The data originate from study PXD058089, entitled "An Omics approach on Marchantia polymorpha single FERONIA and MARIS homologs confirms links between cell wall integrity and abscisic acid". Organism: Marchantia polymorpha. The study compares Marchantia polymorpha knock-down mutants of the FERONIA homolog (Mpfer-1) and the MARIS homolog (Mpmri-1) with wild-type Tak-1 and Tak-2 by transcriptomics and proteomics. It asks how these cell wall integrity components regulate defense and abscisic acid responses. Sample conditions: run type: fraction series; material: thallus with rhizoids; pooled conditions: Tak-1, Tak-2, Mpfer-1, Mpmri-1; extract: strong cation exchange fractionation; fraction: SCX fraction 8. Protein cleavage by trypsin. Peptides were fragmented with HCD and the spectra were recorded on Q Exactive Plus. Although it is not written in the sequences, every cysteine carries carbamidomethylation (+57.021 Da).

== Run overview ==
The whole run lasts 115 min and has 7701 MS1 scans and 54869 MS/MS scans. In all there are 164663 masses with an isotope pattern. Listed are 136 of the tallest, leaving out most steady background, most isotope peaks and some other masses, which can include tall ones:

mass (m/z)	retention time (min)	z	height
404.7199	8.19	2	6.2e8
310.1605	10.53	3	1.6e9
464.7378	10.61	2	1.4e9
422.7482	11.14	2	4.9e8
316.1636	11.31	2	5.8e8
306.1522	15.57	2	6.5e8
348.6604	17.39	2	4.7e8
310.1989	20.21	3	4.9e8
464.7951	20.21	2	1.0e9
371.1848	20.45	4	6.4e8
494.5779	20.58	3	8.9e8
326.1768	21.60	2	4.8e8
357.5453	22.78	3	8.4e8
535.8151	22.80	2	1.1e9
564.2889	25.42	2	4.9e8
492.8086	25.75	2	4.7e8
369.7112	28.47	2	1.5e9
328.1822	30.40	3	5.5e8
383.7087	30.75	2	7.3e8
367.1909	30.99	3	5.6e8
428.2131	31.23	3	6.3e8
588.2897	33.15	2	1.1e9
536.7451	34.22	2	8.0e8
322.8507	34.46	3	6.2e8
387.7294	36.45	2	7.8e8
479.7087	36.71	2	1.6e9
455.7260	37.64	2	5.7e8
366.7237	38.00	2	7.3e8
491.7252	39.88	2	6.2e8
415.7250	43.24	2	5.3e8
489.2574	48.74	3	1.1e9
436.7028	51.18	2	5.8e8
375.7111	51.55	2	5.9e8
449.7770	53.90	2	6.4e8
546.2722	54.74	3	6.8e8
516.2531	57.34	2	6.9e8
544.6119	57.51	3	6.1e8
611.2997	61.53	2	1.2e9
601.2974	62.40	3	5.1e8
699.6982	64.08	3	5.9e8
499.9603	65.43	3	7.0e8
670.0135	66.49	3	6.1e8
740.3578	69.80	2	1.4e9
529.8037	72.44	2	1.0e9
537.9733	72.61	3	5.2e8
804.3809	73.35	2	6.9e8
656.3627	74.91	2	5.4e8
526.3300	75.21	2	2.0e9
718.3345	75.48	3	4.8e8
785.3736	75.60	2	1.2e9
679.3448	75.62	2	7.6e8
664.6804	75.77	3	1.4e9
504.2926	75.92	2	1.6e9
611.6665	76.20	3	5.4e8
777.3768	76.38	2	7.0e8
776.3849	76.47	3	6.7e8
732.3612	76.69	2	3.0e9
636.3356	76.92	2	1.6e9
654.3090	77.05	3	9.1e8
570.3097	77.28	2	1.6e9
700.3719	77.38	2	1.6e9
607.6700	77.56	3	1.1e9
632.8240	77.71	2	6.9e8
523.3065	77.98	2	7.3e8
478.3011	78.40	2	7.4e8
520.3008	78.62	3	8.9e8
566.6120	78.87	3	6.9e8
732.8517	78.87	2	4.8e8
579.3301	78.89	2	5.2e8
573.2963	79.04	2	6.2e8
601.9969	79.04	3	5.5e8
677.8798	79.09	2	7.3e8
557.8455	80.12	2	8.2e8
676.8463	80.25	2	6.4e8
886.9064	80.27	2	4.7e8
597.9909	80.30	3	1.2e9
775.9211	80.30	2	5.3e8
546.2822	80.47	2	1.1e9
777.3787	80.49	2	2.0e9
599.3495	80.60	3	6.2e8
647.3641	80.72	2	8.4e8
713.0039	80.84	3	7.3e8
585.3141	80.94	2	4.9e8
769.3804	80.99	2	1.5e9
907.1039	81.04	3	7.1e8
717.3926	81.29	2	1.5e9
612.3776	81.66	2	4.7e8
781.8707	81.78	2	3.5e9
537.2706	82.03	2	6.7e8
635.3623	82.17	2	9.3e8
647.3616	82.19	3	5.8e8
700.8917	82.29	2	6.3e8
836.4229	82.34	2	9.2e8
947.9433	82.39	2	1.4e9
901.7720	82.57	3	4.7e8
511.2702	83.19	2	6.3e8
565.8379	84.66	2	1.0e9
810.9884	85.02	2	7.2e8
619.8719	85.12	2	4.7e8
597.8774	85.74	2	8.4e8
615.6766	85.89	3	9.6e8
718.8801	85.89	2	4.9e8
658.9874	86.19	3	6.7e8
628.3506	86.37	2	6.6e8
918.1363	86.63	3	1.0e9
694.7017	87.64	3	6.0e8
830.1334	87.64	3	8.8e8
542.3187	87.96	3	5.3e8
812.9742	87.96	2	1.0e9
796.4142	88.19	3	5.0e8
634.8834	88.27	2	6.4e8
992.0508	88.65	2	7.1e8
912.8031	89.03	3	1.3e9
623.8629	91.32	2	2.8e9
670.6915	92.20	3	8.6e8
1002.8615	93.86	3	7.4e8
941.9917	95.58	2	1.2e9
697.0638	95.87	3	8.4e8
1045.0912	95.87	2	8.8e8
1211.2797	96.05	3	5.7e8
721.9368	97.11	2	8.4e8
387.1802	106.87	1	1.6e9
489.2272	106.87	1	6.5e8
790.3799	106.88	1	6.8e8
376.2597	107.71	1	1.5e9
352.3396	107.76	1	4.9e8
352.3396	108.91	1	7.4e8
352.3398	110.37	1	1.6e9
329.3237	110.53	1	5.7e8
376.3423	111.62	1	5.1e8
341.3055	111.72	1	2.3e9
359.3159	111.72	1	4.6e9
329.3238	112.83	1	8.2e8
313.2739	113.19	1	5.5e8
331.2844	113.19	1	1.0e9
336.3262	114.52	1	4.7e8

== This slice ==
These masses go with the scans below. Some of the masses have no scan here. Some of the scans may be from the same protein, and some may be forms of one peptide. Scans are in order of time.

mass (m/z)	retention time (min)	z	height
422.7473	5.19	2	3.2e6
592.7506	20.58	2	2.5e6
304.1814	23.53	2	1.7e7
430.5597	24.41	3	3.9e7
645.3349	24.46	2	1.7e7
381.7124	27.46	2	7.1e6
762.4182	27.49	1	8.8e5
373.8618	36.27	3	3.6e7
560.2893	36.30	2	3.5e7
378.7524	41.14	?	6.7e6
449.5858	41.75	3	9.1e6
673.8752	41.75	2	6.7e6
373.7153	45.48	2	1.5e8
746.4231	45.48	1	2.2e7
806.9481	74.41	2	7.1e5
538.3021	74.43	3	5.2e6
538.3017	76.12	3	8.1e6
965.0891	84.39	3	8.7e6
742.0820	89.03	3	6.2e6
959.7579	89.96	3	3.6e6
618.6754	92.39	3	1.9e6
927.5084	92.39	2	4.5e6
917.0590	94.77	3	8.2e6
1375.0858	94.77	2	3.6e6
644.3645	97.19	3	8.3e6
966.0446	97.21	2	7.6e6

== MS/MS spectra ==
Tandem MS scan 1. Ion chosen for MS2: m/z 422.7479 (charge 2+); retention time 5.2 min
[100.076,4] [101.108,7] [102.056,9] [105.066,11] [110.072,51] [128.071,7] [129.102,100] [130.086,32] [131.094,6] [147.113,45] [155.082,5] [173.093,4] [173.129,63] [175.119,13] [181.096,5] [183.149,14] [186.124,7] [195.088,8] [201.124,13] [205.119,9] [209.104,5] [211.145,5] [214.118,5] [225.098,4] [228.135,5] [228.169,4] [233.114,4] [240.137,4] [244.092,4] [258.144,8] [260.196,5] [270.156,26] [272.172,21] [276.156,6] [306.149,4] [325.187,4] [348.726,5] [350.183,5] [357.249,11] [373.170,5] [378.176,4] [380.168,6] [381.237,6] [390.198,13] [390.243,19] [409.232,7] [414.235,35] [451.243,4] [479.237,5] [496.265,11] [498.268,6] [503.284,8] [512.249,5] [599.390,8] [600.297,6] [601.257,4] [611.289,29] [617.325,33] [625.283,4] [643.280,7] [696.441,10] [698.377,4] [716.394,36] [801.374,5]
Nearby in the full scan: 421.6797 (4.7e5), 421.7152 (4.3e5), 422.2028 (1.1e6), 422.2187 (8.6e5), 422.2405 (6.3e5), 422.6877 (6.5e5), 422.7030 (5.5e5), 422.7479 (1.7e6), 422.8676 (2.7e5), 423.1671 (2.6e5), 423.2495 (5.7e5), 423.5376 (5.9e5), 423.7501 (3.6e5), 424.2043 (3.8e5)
What it could be:
1) KVNINQ(+0.98)K - secure
What each peak is:
- 101.108: a1
- 129.102: y1-H2O
- 130.086: y1-NH3
- 147.113: y1
- 211.145: b2-NH3
- 228.169: b2
- 258.144: y2-H2O
- 276.156: y2
- 325.187: b3-NH3
- 350.183: y6-NH3++
- 373.170: y3-NH3
- 390.198: y3
- 414.235: precursor-NH3++
- 503.284: y4
- 600.297: y5-NH3
- 617.325: y5
- 698.377: b6
- 716.394: y6

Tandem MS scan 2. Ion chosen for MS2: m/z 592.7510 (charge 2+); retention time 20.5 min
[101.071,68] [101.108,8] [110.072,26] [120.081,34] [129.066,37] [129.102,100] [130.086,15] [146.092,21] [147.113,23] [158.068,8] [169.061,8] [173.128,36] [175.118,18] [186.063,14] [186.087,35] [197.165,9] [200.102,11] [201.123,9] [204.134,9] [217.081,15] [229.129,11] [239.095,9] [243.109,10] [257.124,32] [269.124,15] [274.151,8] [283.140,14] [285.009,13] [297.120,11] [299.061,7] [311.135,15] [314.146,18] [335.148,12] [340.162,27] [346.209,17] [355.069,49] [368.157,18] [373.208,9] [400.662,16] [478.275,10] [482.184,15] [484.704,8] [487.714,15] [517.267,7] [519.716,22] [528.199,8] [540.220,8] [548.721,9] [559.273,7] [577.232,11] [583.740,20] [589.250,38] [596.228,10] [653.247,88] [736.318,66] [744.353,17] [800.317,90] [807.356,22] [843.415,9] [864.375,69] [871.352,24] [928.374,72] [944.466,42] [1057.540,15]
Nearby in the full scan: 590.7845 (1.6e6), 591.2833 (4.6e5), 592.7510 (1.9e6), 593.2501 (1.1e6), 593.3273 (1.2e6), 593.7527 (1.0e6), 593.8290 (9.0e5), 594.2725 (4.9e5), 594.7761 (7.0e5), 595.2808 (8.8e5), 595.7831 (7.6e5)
What it could be:
1) AGQGAFGNM(+15.99)CR - secure
What each peak is:
- 101.071: a2
- 120.081: imm F
- 129.066: b2
- 175.118: y1
- 229.129: a3
- 243.109: GQG internal
- 257.124: b3
- 297.120: b4-NH3
- 314.146: b4
- 335.148: y2
- 368.157: b5-NH3
- 400.662: y6++
- 482.184: y3
- 548.721: y10-NH3++
- 583.740: precursor-H2O++
- 589.250: y5-CH4SO
- 596.228: y4
- 653.247: y5
- 736.318: y6-CH4SO
- 800.317: y6
- 807.356: y7-CH4SO
- 864.375: y8-CH4SO
- 871.352: y7
- 928.374: y8
Probably co-isolated: KITVGQGPEEK, 2+, precursor 593.33. Ions: y1 147.113, y5 559.273, y7 744.353, y8 843.415, y9 944.466

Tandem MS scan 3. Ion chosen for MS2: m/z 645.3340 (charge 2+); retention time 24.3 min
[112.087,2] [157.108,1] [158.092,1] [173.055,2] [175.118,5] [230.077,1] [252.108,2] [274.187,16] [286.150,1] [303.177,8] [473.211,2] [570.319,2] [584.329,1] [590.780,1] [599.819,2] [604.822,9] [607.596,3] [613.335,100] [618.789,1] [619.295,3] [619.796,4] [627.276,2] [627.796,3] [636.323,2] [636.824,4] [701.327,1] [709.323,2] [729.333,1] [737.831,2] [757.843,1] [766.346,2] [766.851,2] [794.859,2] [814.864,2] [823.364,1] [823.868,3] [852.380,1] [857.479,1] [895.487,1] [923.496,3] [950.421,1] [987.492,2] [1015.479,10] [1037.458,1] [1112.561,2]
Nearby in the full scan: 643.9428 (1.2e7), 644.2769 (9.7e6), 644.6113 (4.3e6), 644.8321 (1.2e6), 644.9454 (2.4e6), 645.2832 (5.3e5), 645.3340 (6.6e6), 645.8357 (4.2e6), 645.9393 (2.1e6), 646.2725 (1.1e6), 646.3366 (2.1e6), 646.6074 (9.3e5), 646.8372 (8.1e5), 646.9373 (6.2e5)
What it could be:
1) RM(+15.99)ELIAQEQR - probable
What each peak is:
- 112.087: imm R-NH3
- 157.108: y1-H2O
- 158.092: y1-NH3
- 175.118: y1
- 286.150: y2-NH3
- 303.177: y2
- 613.335: precursor-CH4SO++
- 636.323: precursor-H2O++
- 636.824: precursor-NH3++
- 857.479: y7
- 923.496: b8-CH4SO
- 987.492: b8

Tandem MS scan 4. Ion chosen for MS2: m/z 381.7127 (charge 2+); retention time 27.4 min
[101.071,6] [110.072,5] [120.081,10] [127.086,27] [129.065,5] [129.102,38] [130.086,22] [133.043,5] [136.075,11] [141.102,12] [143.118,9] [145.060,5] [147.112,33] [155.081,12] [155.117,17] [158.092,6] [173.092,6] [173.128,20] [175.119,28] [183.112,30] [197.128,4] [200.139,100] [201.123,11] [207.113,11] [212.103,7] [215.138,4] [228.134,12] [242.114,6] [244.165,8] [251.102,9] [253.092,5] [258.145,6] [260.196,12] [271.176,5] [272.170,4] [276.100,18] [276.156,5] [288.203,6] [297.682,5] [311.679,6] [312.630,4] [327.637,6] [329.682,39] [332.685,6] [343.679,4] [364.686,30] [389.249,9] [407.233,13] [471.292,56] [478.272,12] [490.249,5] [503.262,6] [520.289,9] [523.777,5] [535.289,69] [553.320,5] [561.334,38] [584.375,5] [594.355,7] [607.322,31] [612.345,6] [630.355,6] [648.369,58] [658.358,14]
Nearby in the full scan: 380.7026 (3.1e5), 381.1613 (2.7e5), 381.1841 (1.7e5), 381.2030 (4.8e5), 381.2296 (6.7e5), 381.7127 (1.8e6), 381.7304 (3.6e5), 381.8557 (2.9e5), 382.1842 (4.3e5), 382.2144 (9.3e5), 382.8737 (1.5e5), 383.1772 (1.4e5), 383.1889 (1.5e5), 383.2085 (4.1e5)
What it could be:
1) NLGAM(+15.99)LK - secure
What each peak is:
- 129.102: y1-H2O
- 130.086: y1-NH3
- 147.112: y1
- 200.139: a2
- 228.134: b2
- 260.196: y2
- 276.100: GAM(+15.99) internal
- 407.233: y3
- 471.292: y5-CH4SO
- 478.272: y4
- 535.289: y5
- 584.375: y6-CH4SO
- 648.369: y6

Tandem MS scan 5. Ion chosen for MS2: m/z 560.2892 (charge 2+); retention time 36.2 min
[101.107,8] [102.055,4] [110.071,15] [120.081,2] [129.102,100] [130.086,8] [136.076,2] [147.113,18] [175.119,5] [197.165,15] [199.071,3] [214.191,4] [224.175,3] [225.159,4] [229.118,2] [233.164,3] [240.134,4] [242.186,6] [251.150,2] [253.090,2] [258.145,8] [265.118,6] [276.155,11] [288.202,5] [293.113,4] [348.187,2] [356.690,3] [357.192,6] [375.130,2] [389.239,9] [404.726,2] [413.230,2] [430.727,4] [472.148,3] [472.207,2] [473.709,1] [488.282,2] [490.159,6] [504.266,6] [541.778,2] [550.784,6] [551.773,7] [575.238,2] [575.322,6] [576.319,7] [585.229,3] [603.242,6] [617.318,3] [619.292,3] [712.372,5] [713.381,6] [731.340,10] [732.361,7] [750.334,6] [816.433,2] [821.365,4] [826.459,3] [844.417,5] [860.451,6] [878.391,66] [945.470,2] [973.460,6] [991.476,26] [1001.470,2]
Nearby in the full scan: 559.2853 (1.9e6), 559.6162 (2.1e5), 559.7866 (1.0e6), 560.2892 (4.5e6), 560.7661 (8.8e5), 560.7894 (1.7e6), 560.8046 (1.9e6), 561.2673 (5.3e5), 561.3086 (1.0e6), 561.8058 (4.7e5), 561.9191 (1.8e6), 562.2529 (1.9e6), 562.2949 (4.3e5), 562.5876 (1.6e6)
What it could be:
1) KIGAMDDIEK - secure
What each peak is:
- 101.107: a1
- 102.055: imm E
- 129.102: y1-H2O
- 130.086: y1-NH3
- 147.113: y1
- 214.191: a2
- 224.175: b2-H2O
- 225.159: b2-NH3
- 229.118: DI internal
- 242.186: b2
- 258.145: y2-H2O
- 276.155: y2
- 375.130: GAMD internal
- 389.239: y3
- 504.266: y4
- 551.773: precursor-NH3++
- 619.292: y5
- 731.340: b7
- 750.334: y6
- 816.433: a8
- 821.365: y7
- 844.417: b8
- 878.391: y8
- 945.470: a9
- 973.460: b9
- 991.476: y9

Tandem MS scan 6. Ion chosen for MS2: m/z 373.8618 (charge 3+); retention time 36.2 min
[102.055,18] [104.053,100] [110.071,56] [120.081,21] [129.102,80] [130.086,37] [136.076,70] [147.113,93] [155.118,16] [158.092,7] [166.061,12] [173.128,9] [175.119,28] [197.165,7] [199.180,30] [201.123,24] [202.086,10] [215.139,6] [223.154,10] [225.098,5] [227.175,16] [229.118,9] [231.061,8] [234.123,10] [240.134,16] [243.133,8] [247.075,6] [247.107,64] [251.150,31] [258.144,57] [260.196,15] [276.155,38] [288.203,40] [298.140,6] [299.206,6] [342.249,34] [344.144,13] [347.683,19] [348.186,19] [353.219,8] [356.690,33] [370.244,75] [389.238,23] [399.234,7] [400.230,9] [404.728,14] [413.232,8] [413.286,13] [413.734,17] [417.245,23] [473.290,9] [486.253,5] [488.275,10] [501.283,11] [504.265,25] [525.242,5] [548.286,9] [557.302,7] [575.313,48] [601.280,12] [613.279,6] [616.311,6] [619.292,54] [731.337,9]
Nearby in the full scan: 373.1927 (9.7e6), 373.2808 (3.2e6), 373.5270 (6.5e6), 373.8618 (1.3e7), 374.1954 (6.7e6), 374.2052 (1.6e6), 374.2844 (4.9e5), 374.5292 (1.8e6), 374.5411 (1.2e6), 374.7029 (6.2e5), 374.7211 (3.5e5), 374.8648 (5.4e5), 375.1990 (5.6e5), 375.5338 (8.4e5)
The same neutral mass as scan 5, at another charge and at about the same time. Recurring here: that scan's b7, y1, y2, y3, y4 and y5.
What it could be:
1) KIGAMDDIEK - secure
What each peak is:
- 102.055: imm E
- 104.053: imm M
- 129.102: y1-H2O
- 130.086: y1-NH3
- 147.113: y1
- 258.144: y2-H2O
- 276.155: y2
- 299.206: b3
- 342.249: a4
- 344.144: DDI internal
- 353.219: b4-NH3
- 370.244: b4
- 389.238: y3
- 473.290: a5
- 486.253: y4-H2O
- 501.283: b5
- 504.265: y4
- 601.280: y5-H2O
- 616.311: b6
- 619.292: y5
- 731.337: b7

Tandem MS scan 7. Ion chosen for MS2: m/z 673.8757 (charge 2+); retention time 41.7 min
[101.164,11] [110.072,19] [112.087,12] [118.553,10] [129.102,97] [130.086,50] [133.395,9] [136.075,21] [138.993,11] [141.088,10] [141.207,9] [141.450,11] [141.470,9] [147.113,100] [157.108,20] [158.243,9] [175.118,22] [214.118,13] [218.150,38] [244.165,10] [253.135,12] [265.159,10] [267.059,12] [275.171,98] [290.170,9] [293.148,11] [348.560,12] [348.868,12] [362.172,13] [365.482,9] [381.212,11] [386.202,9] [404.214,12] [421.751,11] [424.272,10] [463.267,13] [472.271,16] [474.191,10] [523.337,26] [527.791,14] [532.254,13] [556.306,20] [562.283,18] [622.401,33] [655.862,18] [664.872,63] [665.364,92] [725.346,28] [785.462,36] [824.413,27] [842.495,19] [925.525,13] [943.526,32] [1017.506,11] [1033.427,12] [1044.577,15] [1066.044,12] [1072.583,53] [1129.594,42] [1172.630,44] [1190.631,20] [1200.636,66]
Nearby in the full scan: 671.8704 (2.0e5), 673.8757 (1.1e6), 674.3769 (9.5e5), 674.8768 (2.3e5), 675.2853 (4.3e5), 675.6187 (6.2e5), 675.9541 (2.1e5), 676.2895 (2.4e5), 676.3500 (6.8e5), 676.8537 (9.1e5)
What it could be:
1) RGPLVVYGTEGAK - secure
What each peak is:
- 112.087: imm R-NH3
- 129.102: y1-H2O
- 130.086: y1-NH3
- 136.075: imm Y
- 147.113: y1
- 218.150: y2
- 275.171: y3
- 386.202: y4-H2O
- 404.214: y4
- 421.751: b8++
- 424.272: b4
- 463.267: b9-H2O++
- 472.271: b9++
- 523.337: b5
- 527.791: b10-H2O++
- 556.306: b11-H2O++
- 562.283: y6
- 622.401: b6
- 664.872: precursor-H2O++
- 665.364: precursor-NH3++
- 725.346: y7
- 785.462: b7
- 824.413: y8
- 842.495: b8
- 925.525: b9-H2O
- 943.526: b9
- 1044.577: a10
- 1072.583: b10
- 1129.594: b11
- 1172.630: y12-H2O
- 1190.631: y12
- 1200.636: b12

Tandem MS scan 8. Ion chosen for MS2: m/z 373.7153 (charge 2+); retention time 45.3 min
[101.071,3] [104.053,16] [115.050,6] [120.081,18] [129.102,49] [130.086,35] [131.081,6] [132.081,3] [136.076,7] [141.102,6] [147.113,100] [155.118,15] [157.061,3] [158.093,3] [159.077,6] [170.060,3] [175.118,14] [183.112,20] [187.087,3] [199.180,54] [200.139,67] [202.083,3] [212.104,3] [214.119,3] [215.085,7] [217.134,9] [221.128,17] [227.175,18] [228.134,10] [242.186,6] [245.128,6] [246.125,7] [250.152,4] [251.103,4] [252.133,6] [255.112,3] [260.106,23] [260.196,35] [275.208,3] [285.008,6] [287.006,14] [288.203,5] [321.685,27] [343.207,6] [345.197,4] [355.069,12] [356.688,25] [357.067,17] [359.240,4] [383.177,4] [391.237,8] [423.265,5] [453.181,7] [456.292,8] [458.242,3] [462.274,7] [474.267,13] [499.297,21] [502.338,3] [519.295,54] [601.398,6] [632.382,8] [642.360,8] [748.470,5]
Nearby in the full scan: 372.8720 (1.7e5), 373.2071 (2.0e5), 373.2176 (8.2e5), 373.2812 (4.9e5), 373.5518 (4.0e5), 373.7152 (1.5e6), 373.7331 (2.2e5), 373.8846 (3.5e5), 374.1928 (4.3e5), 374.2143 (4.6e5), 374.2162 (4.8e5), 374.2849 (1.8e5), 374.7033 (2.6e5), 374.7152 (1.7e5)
Relative to scan 4, the neutral mass is about 15.99 Da lighter. Recurring here: that scan's b2, y1 and y2. Moved by the same mass: that scan's y3 to 391.237, y4 to 462.274, y5 to 519.295, y6 to 632.382.
What it could be:
1) NLGAMLK - secure
What each peak is:
- 104.053: imm M
- 129.102: y1-H2O
- 130.086: y1-NH3
- 147.113: y1
- 200.139: a2
- 228.134: b2
- 242.186: y2-H2O
- 260.106: GAM internal
- 260.196: y2
- 391.237: y3
- 462.274: y4
- 519.295: y5
- 632.382: y6

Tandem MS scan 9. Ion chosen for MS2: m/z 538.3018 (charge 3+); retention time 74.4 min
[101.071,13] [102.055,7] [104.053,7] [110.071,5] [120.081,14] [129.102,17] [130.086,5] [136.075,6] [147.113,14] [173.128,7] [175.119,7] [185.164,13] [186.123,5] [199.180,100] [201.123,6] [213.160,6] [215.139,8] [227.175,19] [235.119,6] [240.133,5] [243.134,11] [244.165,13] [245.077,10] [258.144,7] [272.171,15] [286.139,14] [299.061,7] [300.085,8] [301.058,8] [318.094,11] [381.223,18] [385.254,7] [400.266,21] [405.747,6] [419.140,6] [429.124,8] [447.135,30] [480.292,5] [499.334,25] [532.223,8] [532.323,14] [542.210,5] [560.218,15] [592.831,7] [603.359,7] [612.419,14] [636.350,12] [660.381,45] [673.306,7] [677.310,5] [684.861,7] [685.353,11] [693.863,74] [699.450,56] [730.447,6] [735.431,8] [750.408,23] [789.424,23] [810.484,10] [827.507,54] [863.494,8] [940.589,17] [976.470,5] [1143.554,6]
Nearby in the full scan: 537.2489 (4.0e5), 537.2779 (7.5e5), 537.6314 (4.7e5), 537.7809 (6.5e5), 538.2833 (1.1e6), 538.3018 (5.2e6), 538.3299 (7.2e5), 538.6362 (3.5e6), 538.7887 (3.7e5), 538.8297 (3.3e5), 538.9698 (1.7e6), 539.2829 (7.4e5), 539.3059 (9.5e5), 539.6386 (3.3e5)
What it could be:
1) IIN(+0.98)SDEIQSIVRPK - secure
What each peak is:
- 101.071: imm Q
- 102.055: imm E
- 129.102: y1-H2O
- 130.086: y1-NH3
- 147.113: y1
- 173.128: SI-CO internal
- 185.164: IV-CO internal
- 199.180: a2
- 201.123: SI internal
- 213.160: IV internal
- 215.139: EI-CO internal
- 227.175: b2
- 243.134: EI internal
- 244.165: y2
- 245.077: DE internal
- 318.094: N(+0.98)SD internal
- 400.266: y3
- 405.747: y7-NH3++
- 447.135: N(+0.98)SDE internal
- 499.334: y4
- 592.831: y10++
- 612.419: y5
- 636.350: y11++
- 673.306: b6
- 684.861: y12-H2O++
- 685.353: y12-NH3++
- 693.863: y12++
- 699.450: y6
- 750.408: y13++
- 810.484: y7-NH3
- 827.507: y7
- 940.589: y8

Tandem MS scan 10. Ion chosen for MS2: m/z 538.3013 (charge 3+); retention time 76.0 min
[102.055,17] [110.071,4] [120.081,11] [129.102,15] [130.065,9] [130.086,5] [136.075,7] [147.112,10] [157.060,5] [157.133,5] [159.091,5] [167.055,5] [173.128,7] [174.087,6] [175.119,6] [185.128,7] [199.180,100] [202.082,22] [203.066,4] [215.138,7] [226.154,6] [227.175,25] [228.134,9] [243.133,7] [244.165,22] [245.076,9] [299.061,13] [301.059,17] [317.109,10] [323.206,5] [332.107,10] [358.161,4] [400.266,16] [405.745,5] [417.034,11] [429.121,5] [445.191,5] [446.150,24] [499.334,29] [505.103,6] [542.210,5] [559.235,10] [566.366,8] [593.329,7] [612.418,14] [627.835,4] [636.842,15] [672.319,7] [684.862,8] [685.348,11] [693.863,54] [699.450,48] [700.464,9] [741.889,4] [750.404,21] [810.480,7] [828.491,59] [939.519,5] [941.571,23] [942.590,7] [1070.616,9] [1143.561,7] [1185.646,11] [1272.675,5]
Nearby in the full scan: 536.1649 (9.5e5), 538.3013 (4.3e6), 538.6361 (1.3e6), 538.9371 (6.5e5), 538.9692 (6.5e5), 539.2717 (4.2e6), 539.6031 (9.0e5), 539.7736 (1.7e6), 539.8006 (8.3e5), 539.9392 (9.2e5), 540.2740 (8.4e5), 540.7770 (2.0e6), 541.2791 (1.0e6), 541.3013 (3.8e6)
The same precursor as scan 9, but 2 min later. A modification may sit on another residue here, which would move the fragments between the two sites. Recurring here: that scan's y1, y2, y3, y4, y5, y6, y12++ and y13++.
What it could be:
1) IINSDEIQ(+0.98)SIVRPK - secure
What each peak is:
- 102.055: imm E
- 129.102: y1-H2O
- 130.086: y1-NH3
- 147.112: y1
- 174.087: NS-CO internal
- 199.180: a2
- 202.082: NS internal
- 203.066: SD internal
- 215.138: EI-CO internal
- 226.154: y2-H2O
- 227.175: b2
- 228.134: IN internal
- 243.133: EI internal
- 244.165: y2
- 245.076: DE internal
- 317.109: NSD internal
- 323.206: b3-H2O
- 332.107: SDE internal
- 358.161: DEI internal
- 400.266: y3
- 405.745: y7-H2O++
- 445.191: SDEI internal
- 446.150: NSDE internal
- 499.334: y4
- 593.329: y10++
- 612.418: y5
- 627.835: y11-H2O++
- 636.842: y11++
- 672.319: b6
- 684.862: y12-H2O++
- 685.348: y12-NH3++
- 693.863: y12++
- 699.450: y6
- 741.889: y13-NH3++
- 750.404: y13++
- 810.480: y7-H2O
- 828.491: y7
- 941.571: y8
- 1070.616: y9
- 1185.646: y10
- 1272.675: y11

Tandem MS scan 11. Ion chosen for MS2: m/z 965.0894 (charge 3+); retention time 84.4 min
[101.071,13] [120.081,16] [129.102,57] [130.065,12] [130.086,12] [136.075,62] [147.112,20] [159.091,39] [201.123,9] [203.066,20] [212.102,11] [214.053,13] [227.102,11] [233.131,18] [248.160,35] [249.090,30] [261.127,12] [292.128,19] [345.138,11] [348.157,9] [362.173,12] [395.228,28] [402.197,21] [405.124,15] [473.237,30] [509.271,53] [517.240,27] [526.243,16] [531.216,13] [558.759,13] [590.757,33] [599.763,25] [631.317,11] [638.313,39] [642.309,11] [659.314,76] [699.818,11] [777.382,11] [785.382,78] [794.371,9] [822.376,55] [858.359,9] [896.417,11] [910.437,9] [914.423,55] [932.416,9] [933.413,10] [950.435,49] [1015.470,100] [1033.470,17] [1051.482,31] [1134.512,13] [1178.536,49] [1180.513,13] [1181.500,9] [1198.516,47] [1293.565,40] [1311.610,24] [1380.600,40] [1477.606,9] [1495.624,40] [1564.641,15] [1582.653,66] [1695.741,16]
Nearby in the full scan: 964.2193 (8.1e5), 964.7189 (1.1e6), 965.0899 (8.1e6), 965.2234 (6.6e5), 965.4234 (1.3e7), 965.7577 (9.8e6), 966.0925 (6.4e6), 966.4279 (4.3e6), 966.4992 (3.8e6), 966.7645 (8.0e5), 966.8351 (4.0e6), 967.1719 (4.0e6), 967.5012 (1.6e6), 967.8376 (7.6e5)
What it could be:
1) KSGEAWYQTM(+15.99)ISDSDYTEFENFTK - secure
What each peak is:
- 101.071: imm Q
- 120.081: imm F
- 129.102: y1-H2O
- 130.086: y1-NH3
- 136.075: imm Y
- 147.112: y1
- 159.091: imm W
- 201.123: IS internal
- 203.066: SD internal
- 233.131: M(+15.99)I-CO internal
- 248.160: y2
- 249.090: TM(+15.99) internal
- 261.127: M(+15.99)I internal
- 292.128: YQ internal
- 345.138: SGEA internal
- 348.157: M(+15.99)IS internal
- 362.173: TM(+15.99)I internal
- 395.228: y3
- 402.197: b4
- 405.124: SDSD internal
- 473.237: b5
- 509.271: y4
- 517.240: b9-H2O++
- 526.243: b9++
- 590.757: b10-H2O++
- 599.763: b10++
- 631.317: a6
- 638.313: y5
- 659.314: b6
- 699.818: b12++
- 785.382: y6
- 822.376: b7
- 858.359: b15++
- 896.417: y7-H2O
- 914.423: y7
- 932.416: b8-H2O
- 933.413: b8-NH3
- 950.435: b8
- 1015.470: y8
- 1033.470: b9-H2O
- 1051.482: b9
- 1134.512: b10-CH4SO
- 1178.536: y9
- 1180.513: b10-H2O
- 1181.500: b10-NH3
- 1198.516: b10
- 1293.565: y10
- 1311.610: b11
- 1380.600: y11
- 1477.606: y12-H2O
- 1495.624: y12
- 1564.641: y13-H2O
- 1582.653: y13
- 1695.741: y14

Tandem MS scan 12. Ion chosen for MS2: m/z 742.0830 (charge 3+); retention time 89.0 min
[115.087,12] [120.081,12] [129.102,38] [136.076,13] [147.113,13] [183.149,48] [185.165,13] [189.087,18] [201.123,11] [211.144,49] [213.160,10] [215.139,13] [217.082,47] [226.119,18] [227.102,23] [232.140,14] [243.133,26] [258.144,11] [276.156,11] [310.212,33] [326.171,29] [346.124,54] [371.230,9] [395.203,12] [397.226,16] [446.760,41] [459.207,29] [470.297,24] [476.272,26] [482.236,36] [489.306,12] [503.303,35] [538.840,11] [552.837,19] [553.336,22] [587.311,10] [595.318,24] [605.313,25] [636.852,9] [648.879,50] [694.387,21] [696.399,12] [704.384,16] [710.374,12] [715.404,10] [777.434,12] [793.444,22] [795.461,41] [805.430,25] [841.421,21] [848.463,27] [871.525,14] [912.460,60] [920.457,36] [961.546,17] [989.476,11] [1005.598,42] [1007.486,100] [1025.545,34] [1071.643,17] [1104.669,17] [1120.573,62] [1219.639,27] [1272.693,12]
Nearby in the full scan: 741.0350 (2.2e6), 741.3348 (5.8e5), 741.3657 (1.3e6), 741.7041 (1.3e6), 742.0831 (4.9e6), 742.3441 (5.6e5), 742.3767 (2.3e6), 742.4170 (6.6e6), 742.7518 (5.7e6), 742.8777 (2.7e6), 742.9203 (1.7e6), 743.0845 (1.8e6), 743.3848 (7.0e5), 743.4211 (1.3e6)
What it could be:
1) IEKVPEVPLVLSDTVESIEK - secure
What each peak is:
- 129.102: y1-H2O
- 147.113: y1
- 183.149: PL-CO internal
- 185.165: LV-CO internal
- 189.087: DT-CO internal
- 201.123: LS internal
- 211.144: PL internal
- 213.160: LV internal
- 215.139: a2
- 217.082: DT internal
- 227.102: PE internal
- 243.133: b2
- 258.144: y2-H2O
- 276.156: y2
- 310.212: VPL internal
- 326.171: VPE internal
- 371.230: b3
- 446.760: b8++
- 459.207: ESIE internal
- 470.297: b4
- 476.272: y4
- 503.303: b9++
- 552.837: b10++
- 553.336: b10++ isotope
- 605.313: y5
- 696.399: b6
- 704.384: y6
- 795.461: b7
- 805.430: y7
- 920.457: y8
- 989.476: y9-H2O
- 1005.598: b9
- 1007.486: y9
- 1104.669: b10
- 1120.573: y10
- 1219.639: y11

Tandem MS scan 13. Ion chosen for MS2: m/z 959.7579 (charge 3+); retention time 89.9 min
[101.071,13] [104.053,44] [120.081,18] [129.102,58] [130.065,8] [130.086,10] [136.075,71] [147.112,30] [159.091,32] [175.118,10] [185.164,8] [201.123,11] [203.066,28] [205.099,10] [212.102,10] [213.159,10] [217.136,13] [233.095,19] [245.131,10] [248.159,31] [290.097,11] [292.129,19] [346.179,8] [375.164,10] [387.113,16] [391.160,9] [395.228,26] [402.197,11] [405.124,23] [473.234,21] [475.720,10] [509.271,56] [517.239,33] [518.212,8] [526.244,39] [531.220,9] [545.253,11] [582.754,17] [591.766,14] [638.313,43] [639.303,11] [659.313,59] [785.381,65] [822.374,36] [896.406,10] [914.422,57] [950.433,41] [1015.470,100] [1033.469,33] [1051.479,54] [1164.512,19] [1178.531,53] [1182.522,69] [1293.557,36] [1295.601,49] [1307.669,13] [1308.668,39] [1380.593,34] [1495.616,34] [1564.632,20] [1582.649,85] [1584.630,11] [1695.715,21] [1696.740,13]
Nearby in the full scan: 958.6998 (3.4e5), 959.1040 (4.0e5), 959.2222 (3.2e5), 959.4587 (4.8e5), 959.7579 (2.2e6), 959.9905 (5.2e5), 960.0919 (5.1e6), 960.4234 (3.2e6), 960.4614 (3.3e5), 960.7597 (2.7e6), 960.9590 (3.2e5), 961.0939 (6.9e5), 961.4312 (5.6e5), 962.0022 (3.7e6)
Relative to scan 11, this peptide measures about 15.99 Da lighter. The peaks in common include that scan's y6, y7, y8, y9, y10, y11, y12 and y13. Shifted by that mass, divided by the ion's charge: scan 11's b10 to 1182.522, b10++ to 591.766, b11 to 1295.601.
What it could be:
1) KSGEAWYQTMISDSDYTEFENFTK - secure
What each peak is:
- 101.071: imm Q
- 104.053: imm M
- 120.081: imm F
- 129.102: y1-H2O
- 130.086: y1-NH3
- 136.075: imm Y
- 147.112: y1
- 159.091: imm W
- 201.123: IS internal
- 203.066: SD internal
- 205.099: TM-CO internal
- 217.136: MI-CO internal
- 233.095: TM internal
- 245.131: MI internal
- 248.159: y2
- 290.097: SDS internal
- 292.129: YQ internal
- 346.179: TMI internal
- 391.160: FEN internal
- 395.228: y3
- 402.197: b4
- 405.124: SDSD internal
- 473.234: b5
- 475.720: b8++
- 509.271: y4
- 517.239: b9-H2O++
- 526.244: b9++
- 582.754: b10-H2O++
- 591.766: b10++
- 638.313: y5
- 639.303: b11-H2O++
- 659.313: b6
- 785.381: y6
- 822.374: b7
- 896.406: y7-H2O
- 914.422: y7
- 950.433: b8
- 1015.470: y8
- 1033.469: b9-H2O
- 1051.479: b9
- 1164.512: b10-H2O
- 1178.531: y9
- 1182.522: b10
- 1293.557: y10
- 1295.601: b11
- 1380.593: y11
- 1495.616: y12
- 1564.632: y13-H2O
- 1582.649: y13

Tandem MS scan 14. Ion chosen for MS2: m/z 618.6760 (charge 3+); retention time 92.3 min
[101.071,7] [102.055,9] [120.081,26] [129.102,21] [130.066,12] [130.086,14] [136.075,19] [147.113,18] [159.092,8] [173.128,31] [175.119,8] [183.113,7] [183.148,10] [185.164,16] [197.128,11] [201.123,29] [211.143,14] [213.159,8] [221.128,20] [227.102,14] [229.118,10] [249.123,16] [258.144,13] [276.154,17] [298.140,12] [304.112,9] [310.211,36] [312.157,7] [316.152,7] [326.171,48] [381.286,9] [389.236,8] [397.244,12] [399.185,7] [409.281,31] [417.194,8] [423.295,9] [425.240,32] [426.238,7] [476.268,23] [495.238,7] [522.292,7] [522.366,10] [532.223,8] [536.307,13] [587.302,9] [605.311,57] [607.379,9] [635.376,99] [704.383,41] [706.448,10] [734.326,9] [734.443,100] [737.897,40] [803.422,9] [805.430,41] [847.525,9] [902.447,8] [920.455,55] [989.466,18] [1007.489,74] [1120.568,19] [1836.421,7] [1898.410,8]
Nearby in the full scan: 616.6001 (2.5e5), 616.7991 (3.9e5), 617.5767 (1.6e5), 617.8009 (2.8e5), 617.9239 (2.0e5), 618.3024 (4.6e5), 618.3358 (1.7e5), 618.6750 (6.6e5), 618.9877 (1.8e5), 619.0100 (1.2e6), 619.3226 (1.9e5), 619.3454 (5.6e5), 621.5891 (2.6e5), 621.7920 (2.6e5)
Compared with scan 12, the neutral mass is about 370.22 Da lighter. The peaks in common include scan 12's y2, y4, y5, y6, y7, y8, y9 and y10. Moved by the same mass: scan 12's b6 to 326.171 (b3 here), b7 to 425.240 (b4 here), b9 to 635.376 (b6 here), b10 to 734.443 (b7 here).
What it could be:
1) VPEVPLVLSDTVESIEK - secure
What each peak is:
- 102.055: imm E
- 129.102: y1-H2O
- 130.066: y2-NH3++
- 130.086: y1-NH3
- 147.113: y1
- 173.128: LS-CO internal
- 183.113: LS-H2O internal
- 183.148: PL-CO internal
- 185.164: LV-CO internal
- 197.128: b2
- 201.123: LS internal
- 211.143: PL internal
- 213.159: LV internal
- 227.102: PE internal
- 229.118: EV internal
- 258.144: y2-H2O
- 276.154: y2
- 298.140: LSD-H2O internal
- 304.112: SDT internal
- 310.211: VPL internal
- 316.152: LSD internal
- 326.171: b3
- 389.236: y3
- 397.244: a4
- 409.281: VPLV internal
- 417.194: LSDT internal
- 423.295: PLVL internal
- 425.240: b4
- 476.268: y4
- 495.238: y9-H2O++
- 522.292: b5
- 536.307: PEVPL internal
- 587.302: y5-H2O
- 605.311: y5
- 607.379: a6
- 635.376: b6
- 704.383: y6
- 706.448: a7
- 734.443: b7
- 805.430: y7
- 847.525: b8
- 902.447: y8-H2O
- 920.455: y8
- 989.466: y9-H2O
- 1007.489: y9
- 1120.568: y10

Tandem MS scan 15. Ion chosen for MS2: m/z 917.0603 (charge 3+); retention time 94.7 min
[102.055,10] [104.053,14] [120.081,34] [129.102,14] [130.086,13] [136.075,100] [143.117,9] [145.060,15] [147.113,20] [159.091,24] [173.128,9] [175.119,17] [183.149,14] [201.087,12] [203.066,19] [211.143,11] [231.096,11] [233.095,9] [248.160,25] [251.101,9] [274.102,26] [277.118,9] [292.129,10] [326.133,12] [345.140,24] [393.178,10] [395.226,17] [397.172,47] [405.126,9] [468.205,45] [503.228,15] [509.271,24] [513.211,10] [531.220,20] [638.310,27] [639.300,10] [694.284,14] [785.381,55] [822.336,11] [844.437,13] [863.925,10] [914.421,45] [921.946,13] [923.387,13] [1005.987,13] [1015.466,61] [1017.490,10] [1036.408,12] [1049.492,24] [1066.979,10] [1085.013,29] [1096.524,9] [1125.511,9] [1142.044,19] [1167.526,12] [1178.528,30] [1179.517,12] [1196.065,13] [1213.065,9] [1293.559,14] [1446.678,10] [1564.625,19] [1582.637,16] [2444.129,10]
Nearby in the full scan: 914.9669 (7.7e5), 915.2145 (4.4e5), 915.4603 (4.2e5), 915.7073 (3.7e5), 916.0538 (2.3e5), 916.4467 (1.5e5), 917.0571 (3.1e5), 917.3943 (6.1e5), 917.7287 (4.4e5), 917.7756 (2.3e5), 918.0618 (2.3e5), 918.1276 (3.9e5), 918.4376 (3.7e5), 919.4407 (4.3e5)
Against scan 13, this peptide measures about 128.09 Da lighter. The peaks in common include that scan's y4, y5, y6, y7, y8, y9, y10 and y13. Shifted by that mass: that scan's b4 to 274.102 (b3 here), b5 to 345.140 (b4 here), b6 to 531.220 (b5 here), b7 to 694.284 (b6 here), b8 to 822.336 (b7 here).
What it could be:
1) SGEAWYQTMISDSDYTEFENFTK - secure
What each peak is:
- 102.055: imm E
- 104.053: imm M
- 120.081: imm F
- 129.102: y1-H2O
- 130.086: y1-NH3
- 136.075: imm Y
- 145.060: b2
- 147.113: y1
- 159.091: imm W
- 201.087: EA internal
- 203.066: SD internal
- 231.096: TE internal
- 233.095: TM internal
- 248.160: y2
- 274.102: b3
- 277.118: EF internal
- 292.129: YQ internal
- 345.140: b4
- 393.178: YQT internal
- 395.226: y3
- 405.126: SDSD internal
- 509.271: y4
- 513.211: b5-H2O
- 531.220: b5
- 638.310: y5
- 694.284: b6
- 785.381: y6
- 822.336: b7
- 914.421: y7
- 923.387: b8
- 1015.466: y8
- 1036.408: b9-H2O
- 1167.526: b10
- 1178.528: y9
- 1293.559: y10
- 1564.625: y13-H2O
- 1582.637: y13

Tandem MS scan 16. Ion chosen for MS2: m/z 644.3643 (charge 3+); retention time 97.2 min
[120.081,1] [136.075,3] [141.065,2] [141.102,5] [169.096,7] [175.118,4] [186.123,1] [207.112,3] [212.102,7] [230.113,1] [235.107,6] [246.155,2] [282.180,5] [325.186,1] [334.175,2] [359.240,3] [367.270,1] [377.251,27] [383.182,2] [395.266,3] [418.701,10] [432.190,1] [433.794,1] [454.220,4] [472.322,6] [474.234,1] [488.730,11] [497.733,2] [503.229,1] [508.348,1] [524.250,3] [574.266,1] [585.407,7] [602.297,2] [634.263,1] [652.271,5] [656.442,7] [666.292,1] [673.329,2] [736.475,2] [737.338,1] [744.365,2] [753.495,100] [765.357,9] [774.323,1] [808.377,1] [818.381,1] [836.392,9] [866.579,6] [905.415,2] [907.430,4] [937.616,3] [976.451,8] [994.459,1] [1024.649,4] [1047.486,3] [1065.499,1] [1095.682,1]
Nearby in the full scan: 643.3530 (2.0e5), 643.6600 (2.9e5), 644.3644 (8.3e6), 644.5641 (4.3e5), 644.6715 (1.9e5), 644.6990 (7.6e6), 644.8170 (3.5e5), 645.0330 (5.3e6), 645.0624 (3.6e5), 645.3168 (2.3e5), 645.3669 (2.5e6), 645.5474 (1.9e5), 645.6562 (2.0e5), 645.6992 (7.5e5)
What it could be:
1) YAVCSALAASAIPALLLAR - secure
What each peak is:
- 136.075: imm Y
- 141.102: PA-CO internal
- 169.096: PA internal
- 175.118: y1
- 207.112: a2
- 212.102: AAS-H2O internal
- 230.113: AAS internal
- 235.107: b2
- 246.155: y2
- 282.180: AIP internal
- 334.175: b3
- 359.240: y3
- 377.251: y7++
- 395.266: IPAL internal
- 432.190: CSAL internal
- 433.794: y8++
- 472.322: y4
- 508.348: PALLL internal
- 585.407: y5
- 634.263: b6-H2O
- 652.271: b6
- 656.442: y6
- 736.475: y7-NH3
- 753.495: y7
- 765.357: b7
- 818.381: b8-H2O
- 836.392: b8
- 866.579: y8
- 907.430: b9
- 937.616: y9
- 976.451: b10-H2O
- 994.459: b10
- 1024.649: y10
- 1047.486: b11-H2O
- 1065.499: b11
- 1095.682: y11

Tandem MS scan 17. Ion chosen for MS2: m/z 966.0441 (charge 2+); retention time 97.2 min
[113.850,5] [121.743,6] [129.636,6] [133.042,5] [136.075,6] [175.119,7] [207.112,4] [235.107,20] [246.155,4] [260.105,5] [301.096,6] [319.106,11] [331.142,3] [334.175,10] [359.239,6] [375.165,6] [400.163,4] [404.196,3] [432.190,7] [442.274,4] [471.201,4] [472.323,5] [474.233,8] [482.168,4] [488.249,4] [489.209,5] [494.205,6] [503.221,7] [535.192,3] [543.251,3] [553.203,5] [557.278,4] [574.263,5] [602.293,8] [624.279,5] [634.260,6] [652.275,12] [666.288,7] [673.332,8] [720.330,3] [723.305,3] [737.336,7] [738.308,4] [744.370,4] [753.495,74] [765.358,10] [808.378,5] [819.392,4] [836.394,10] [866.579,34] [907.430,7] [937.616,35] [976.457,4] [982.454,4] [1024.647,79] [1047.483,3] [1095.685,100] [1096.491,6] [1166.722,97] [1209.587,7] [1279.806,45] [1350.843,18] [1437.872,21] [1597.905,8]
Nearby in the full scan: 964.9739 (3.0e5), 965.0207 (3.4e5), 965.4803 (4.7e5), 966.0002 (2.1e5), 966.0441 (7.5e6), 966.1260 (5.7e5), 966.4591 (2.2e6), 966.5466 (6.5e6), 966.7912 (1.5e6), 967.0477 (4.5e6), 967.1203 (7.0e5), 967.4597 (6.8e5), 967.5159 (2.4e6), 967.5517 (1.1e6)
Same neutral mass as scan 16, in a different charge state and at about the same time. Shared peaks include that scan's y2, y3, y4, y7, y8, y9, y10 and y11.
What it could be:
1) YAVCSALAASAIPALLLAR - secure
What each peak is:
- 133.042: imm C(cam)
- 136.075: imm Y
- 175.119: y1
- 207.112: a2
- 235.107: b2
- 246.155: y2
- 260.105: VC internal
- 301.096: CSA-H2O internal
- 319.106: CSA internal
- 331.142: AVC internal
- 334.175: b3
- 359.239: y3
- 432.190: CSAL internal
- 472.323: y4
- 494.205: b4
- 624.279: a6
- 634.260: b6-H2O
- 652.275: b6
- 753.495: y7
- 765.358: b7
- 836.394: b8
- 866.579: y8
- 907.430: b9
- 937.616: y9
- 976.457: b10-H2O
- 1024.647: y10
- 1047.483: b11-H2O
- 1095.685: y11
- 1166.722: y12
- 1279.806: y13
- 1350.843: y14
- 1437.872: y15
- 1597.905: y16

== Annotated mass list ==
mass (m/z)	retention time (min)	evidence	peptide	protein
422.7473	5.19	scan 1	KVNINQ(+0.98)K	Large ribosomal subunit protein uL4 C-terminal domain-containing protein (A0A176W4M1)
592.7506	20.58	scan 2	AGQGAFGNM(+15.99)CR	Large ribosomal subunit protein uL4 C-terminal domain-containing protein (A0A176W4M1)
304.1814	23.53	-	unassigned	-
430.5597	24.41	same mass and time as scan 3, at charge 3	RM(+15.99)ELIAQEQR	Large ribosomal subunit protein uL4 C-terminal domain-containing protein (A0A176W4M1)
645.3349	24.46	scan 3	RM(+15.99)ELIAQEQR	Large ribosomal subunit protein uL4 C-terminal domain-containing protein (A0A176W4M1)
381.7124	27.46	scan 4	NLGAM(+15.99)LK	Large ribosomal subunit protein uL4 C-terminal domain-containing protein (A0A176W4M1)
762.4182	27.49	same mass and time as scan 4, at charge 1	NLGAM(+15.99)LK	Large ribosomal subunit protein uL4 C-terminal domain-containing protein (A0A176W4M1)
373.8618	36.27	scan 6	KIGAMDDIEK	Large ribosomal subunit protein uL4 C-terminal domain-containing protein (A0A176W4M1)
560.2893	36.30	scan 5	KIGAMDDIEK	Large ribosomal subunit protein uL4 C-terminal domain-containing protein (A0A176W4M1)
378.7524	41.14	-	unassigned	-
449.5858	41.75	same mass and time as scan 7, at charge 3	RGPLVVYGTEGAK	Large ribosomal subunit protein uL4 C-terminal domain-containing protein (A0A176W4M1)
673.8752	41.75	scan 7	RGPLVVYGTEGAK	Large ribosomal subunit protein uL4 C-terminal domain-containing protein (A0A176W4M1)
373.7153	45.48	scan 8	NLGAMLK	Large ribosomal subunit protein uL4 C-terminal domain-containing protein (A0A176W4M1)
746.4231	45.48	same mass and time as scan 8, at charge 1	NLGAMLK	Large ribosomal subunit protein uL4 C-terminal domain-containing protein (A0A176W4M1)
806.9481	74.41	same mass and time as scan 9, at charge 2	IIN(+0.98)SDEIQSIVRPK	Large ribosomal subunit protein uL4 C-terminal domain-containing protein (A0A176W4M1)
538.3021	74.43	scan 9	IIN(+0.98)SDEIQSIVRPK	Large ribosomal subunit protein uL4 C-terminal domain-containing protein (A0A176W4M1)
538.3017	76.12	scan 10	IINSDEIQ(+0.98)SIVRPK	Large ribosomal subunit protein uL4 C-terminal domain-containing protein (A0A176W4M1)
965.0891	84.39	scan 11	KSGEAWYQTM(+15.99)ISDSDYTEFENFTK	Large ribosomal subunit protein uL4 C-terminal domain-containing protein (A0A176W4M1)
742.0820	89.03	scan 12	IEKVPEVPLVLSDTVESIEK	Large ribosomal subunit protein uL4 C-terminal domain-containing protein (A0A176W4M1)
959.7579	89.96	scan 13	KSGEAWYQTMISDSDYTEFENFTK	Large ribosomal subunit protein uL4 C-terminal domain-containing protein (A0A176W4M1)
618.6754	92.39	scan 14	VPEVPLVLSDTVESIEK	Large ribosomal subunit protein uL4 C-terminal domain-containing protein (A0A176W4M1)
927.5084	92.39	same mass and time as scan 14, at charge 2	VPEVPLVLSDTVESIEK	Large ribosomal subunit protein uL4 C-terminal domain-containing protein (A0A176W4M1)
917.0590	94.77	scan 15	SGEAWYQTMISDSDYTEFENFTK	Large ribosomal subunit protein uL4 C-terminal domain-containing protein (A0A176W4M1)
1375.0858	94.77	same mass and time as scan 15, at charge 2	SGEAWYQTMISDSDYTEFENFTK	Large ribosomal subunit protein uL4 C-terminal domain-containing protein (A0A176W4M1)
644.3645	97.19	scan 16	YAVCSALAASAIPALLLAR	Large ribosomal subunit protein uL4 C-terminal domain-containing protein (A0A176W4M1)
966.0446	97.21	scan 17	YAVCSALAASAIPALLLAR	Large ribosomal subunit protein uL4 C-terminal domain-containing protein (A0A176W4M1)

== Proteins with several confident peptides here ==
- Scans 1, 2, 3, 4, 5, 6, 7, 8, 9, 10, 11, 12, 13, 14, 15, 16 and 17: 12 peptides of Large ribosomal subunit protein uL4 C-terminal domain-containing protein (AXG93_2779s1090, A0A176W4M1). These scans cover residues 88-98, 115-121, 123-141, 145-164, 174-183, 206-218, 294-307, 323-329, 339-348 and 375-398 of its 404 residues.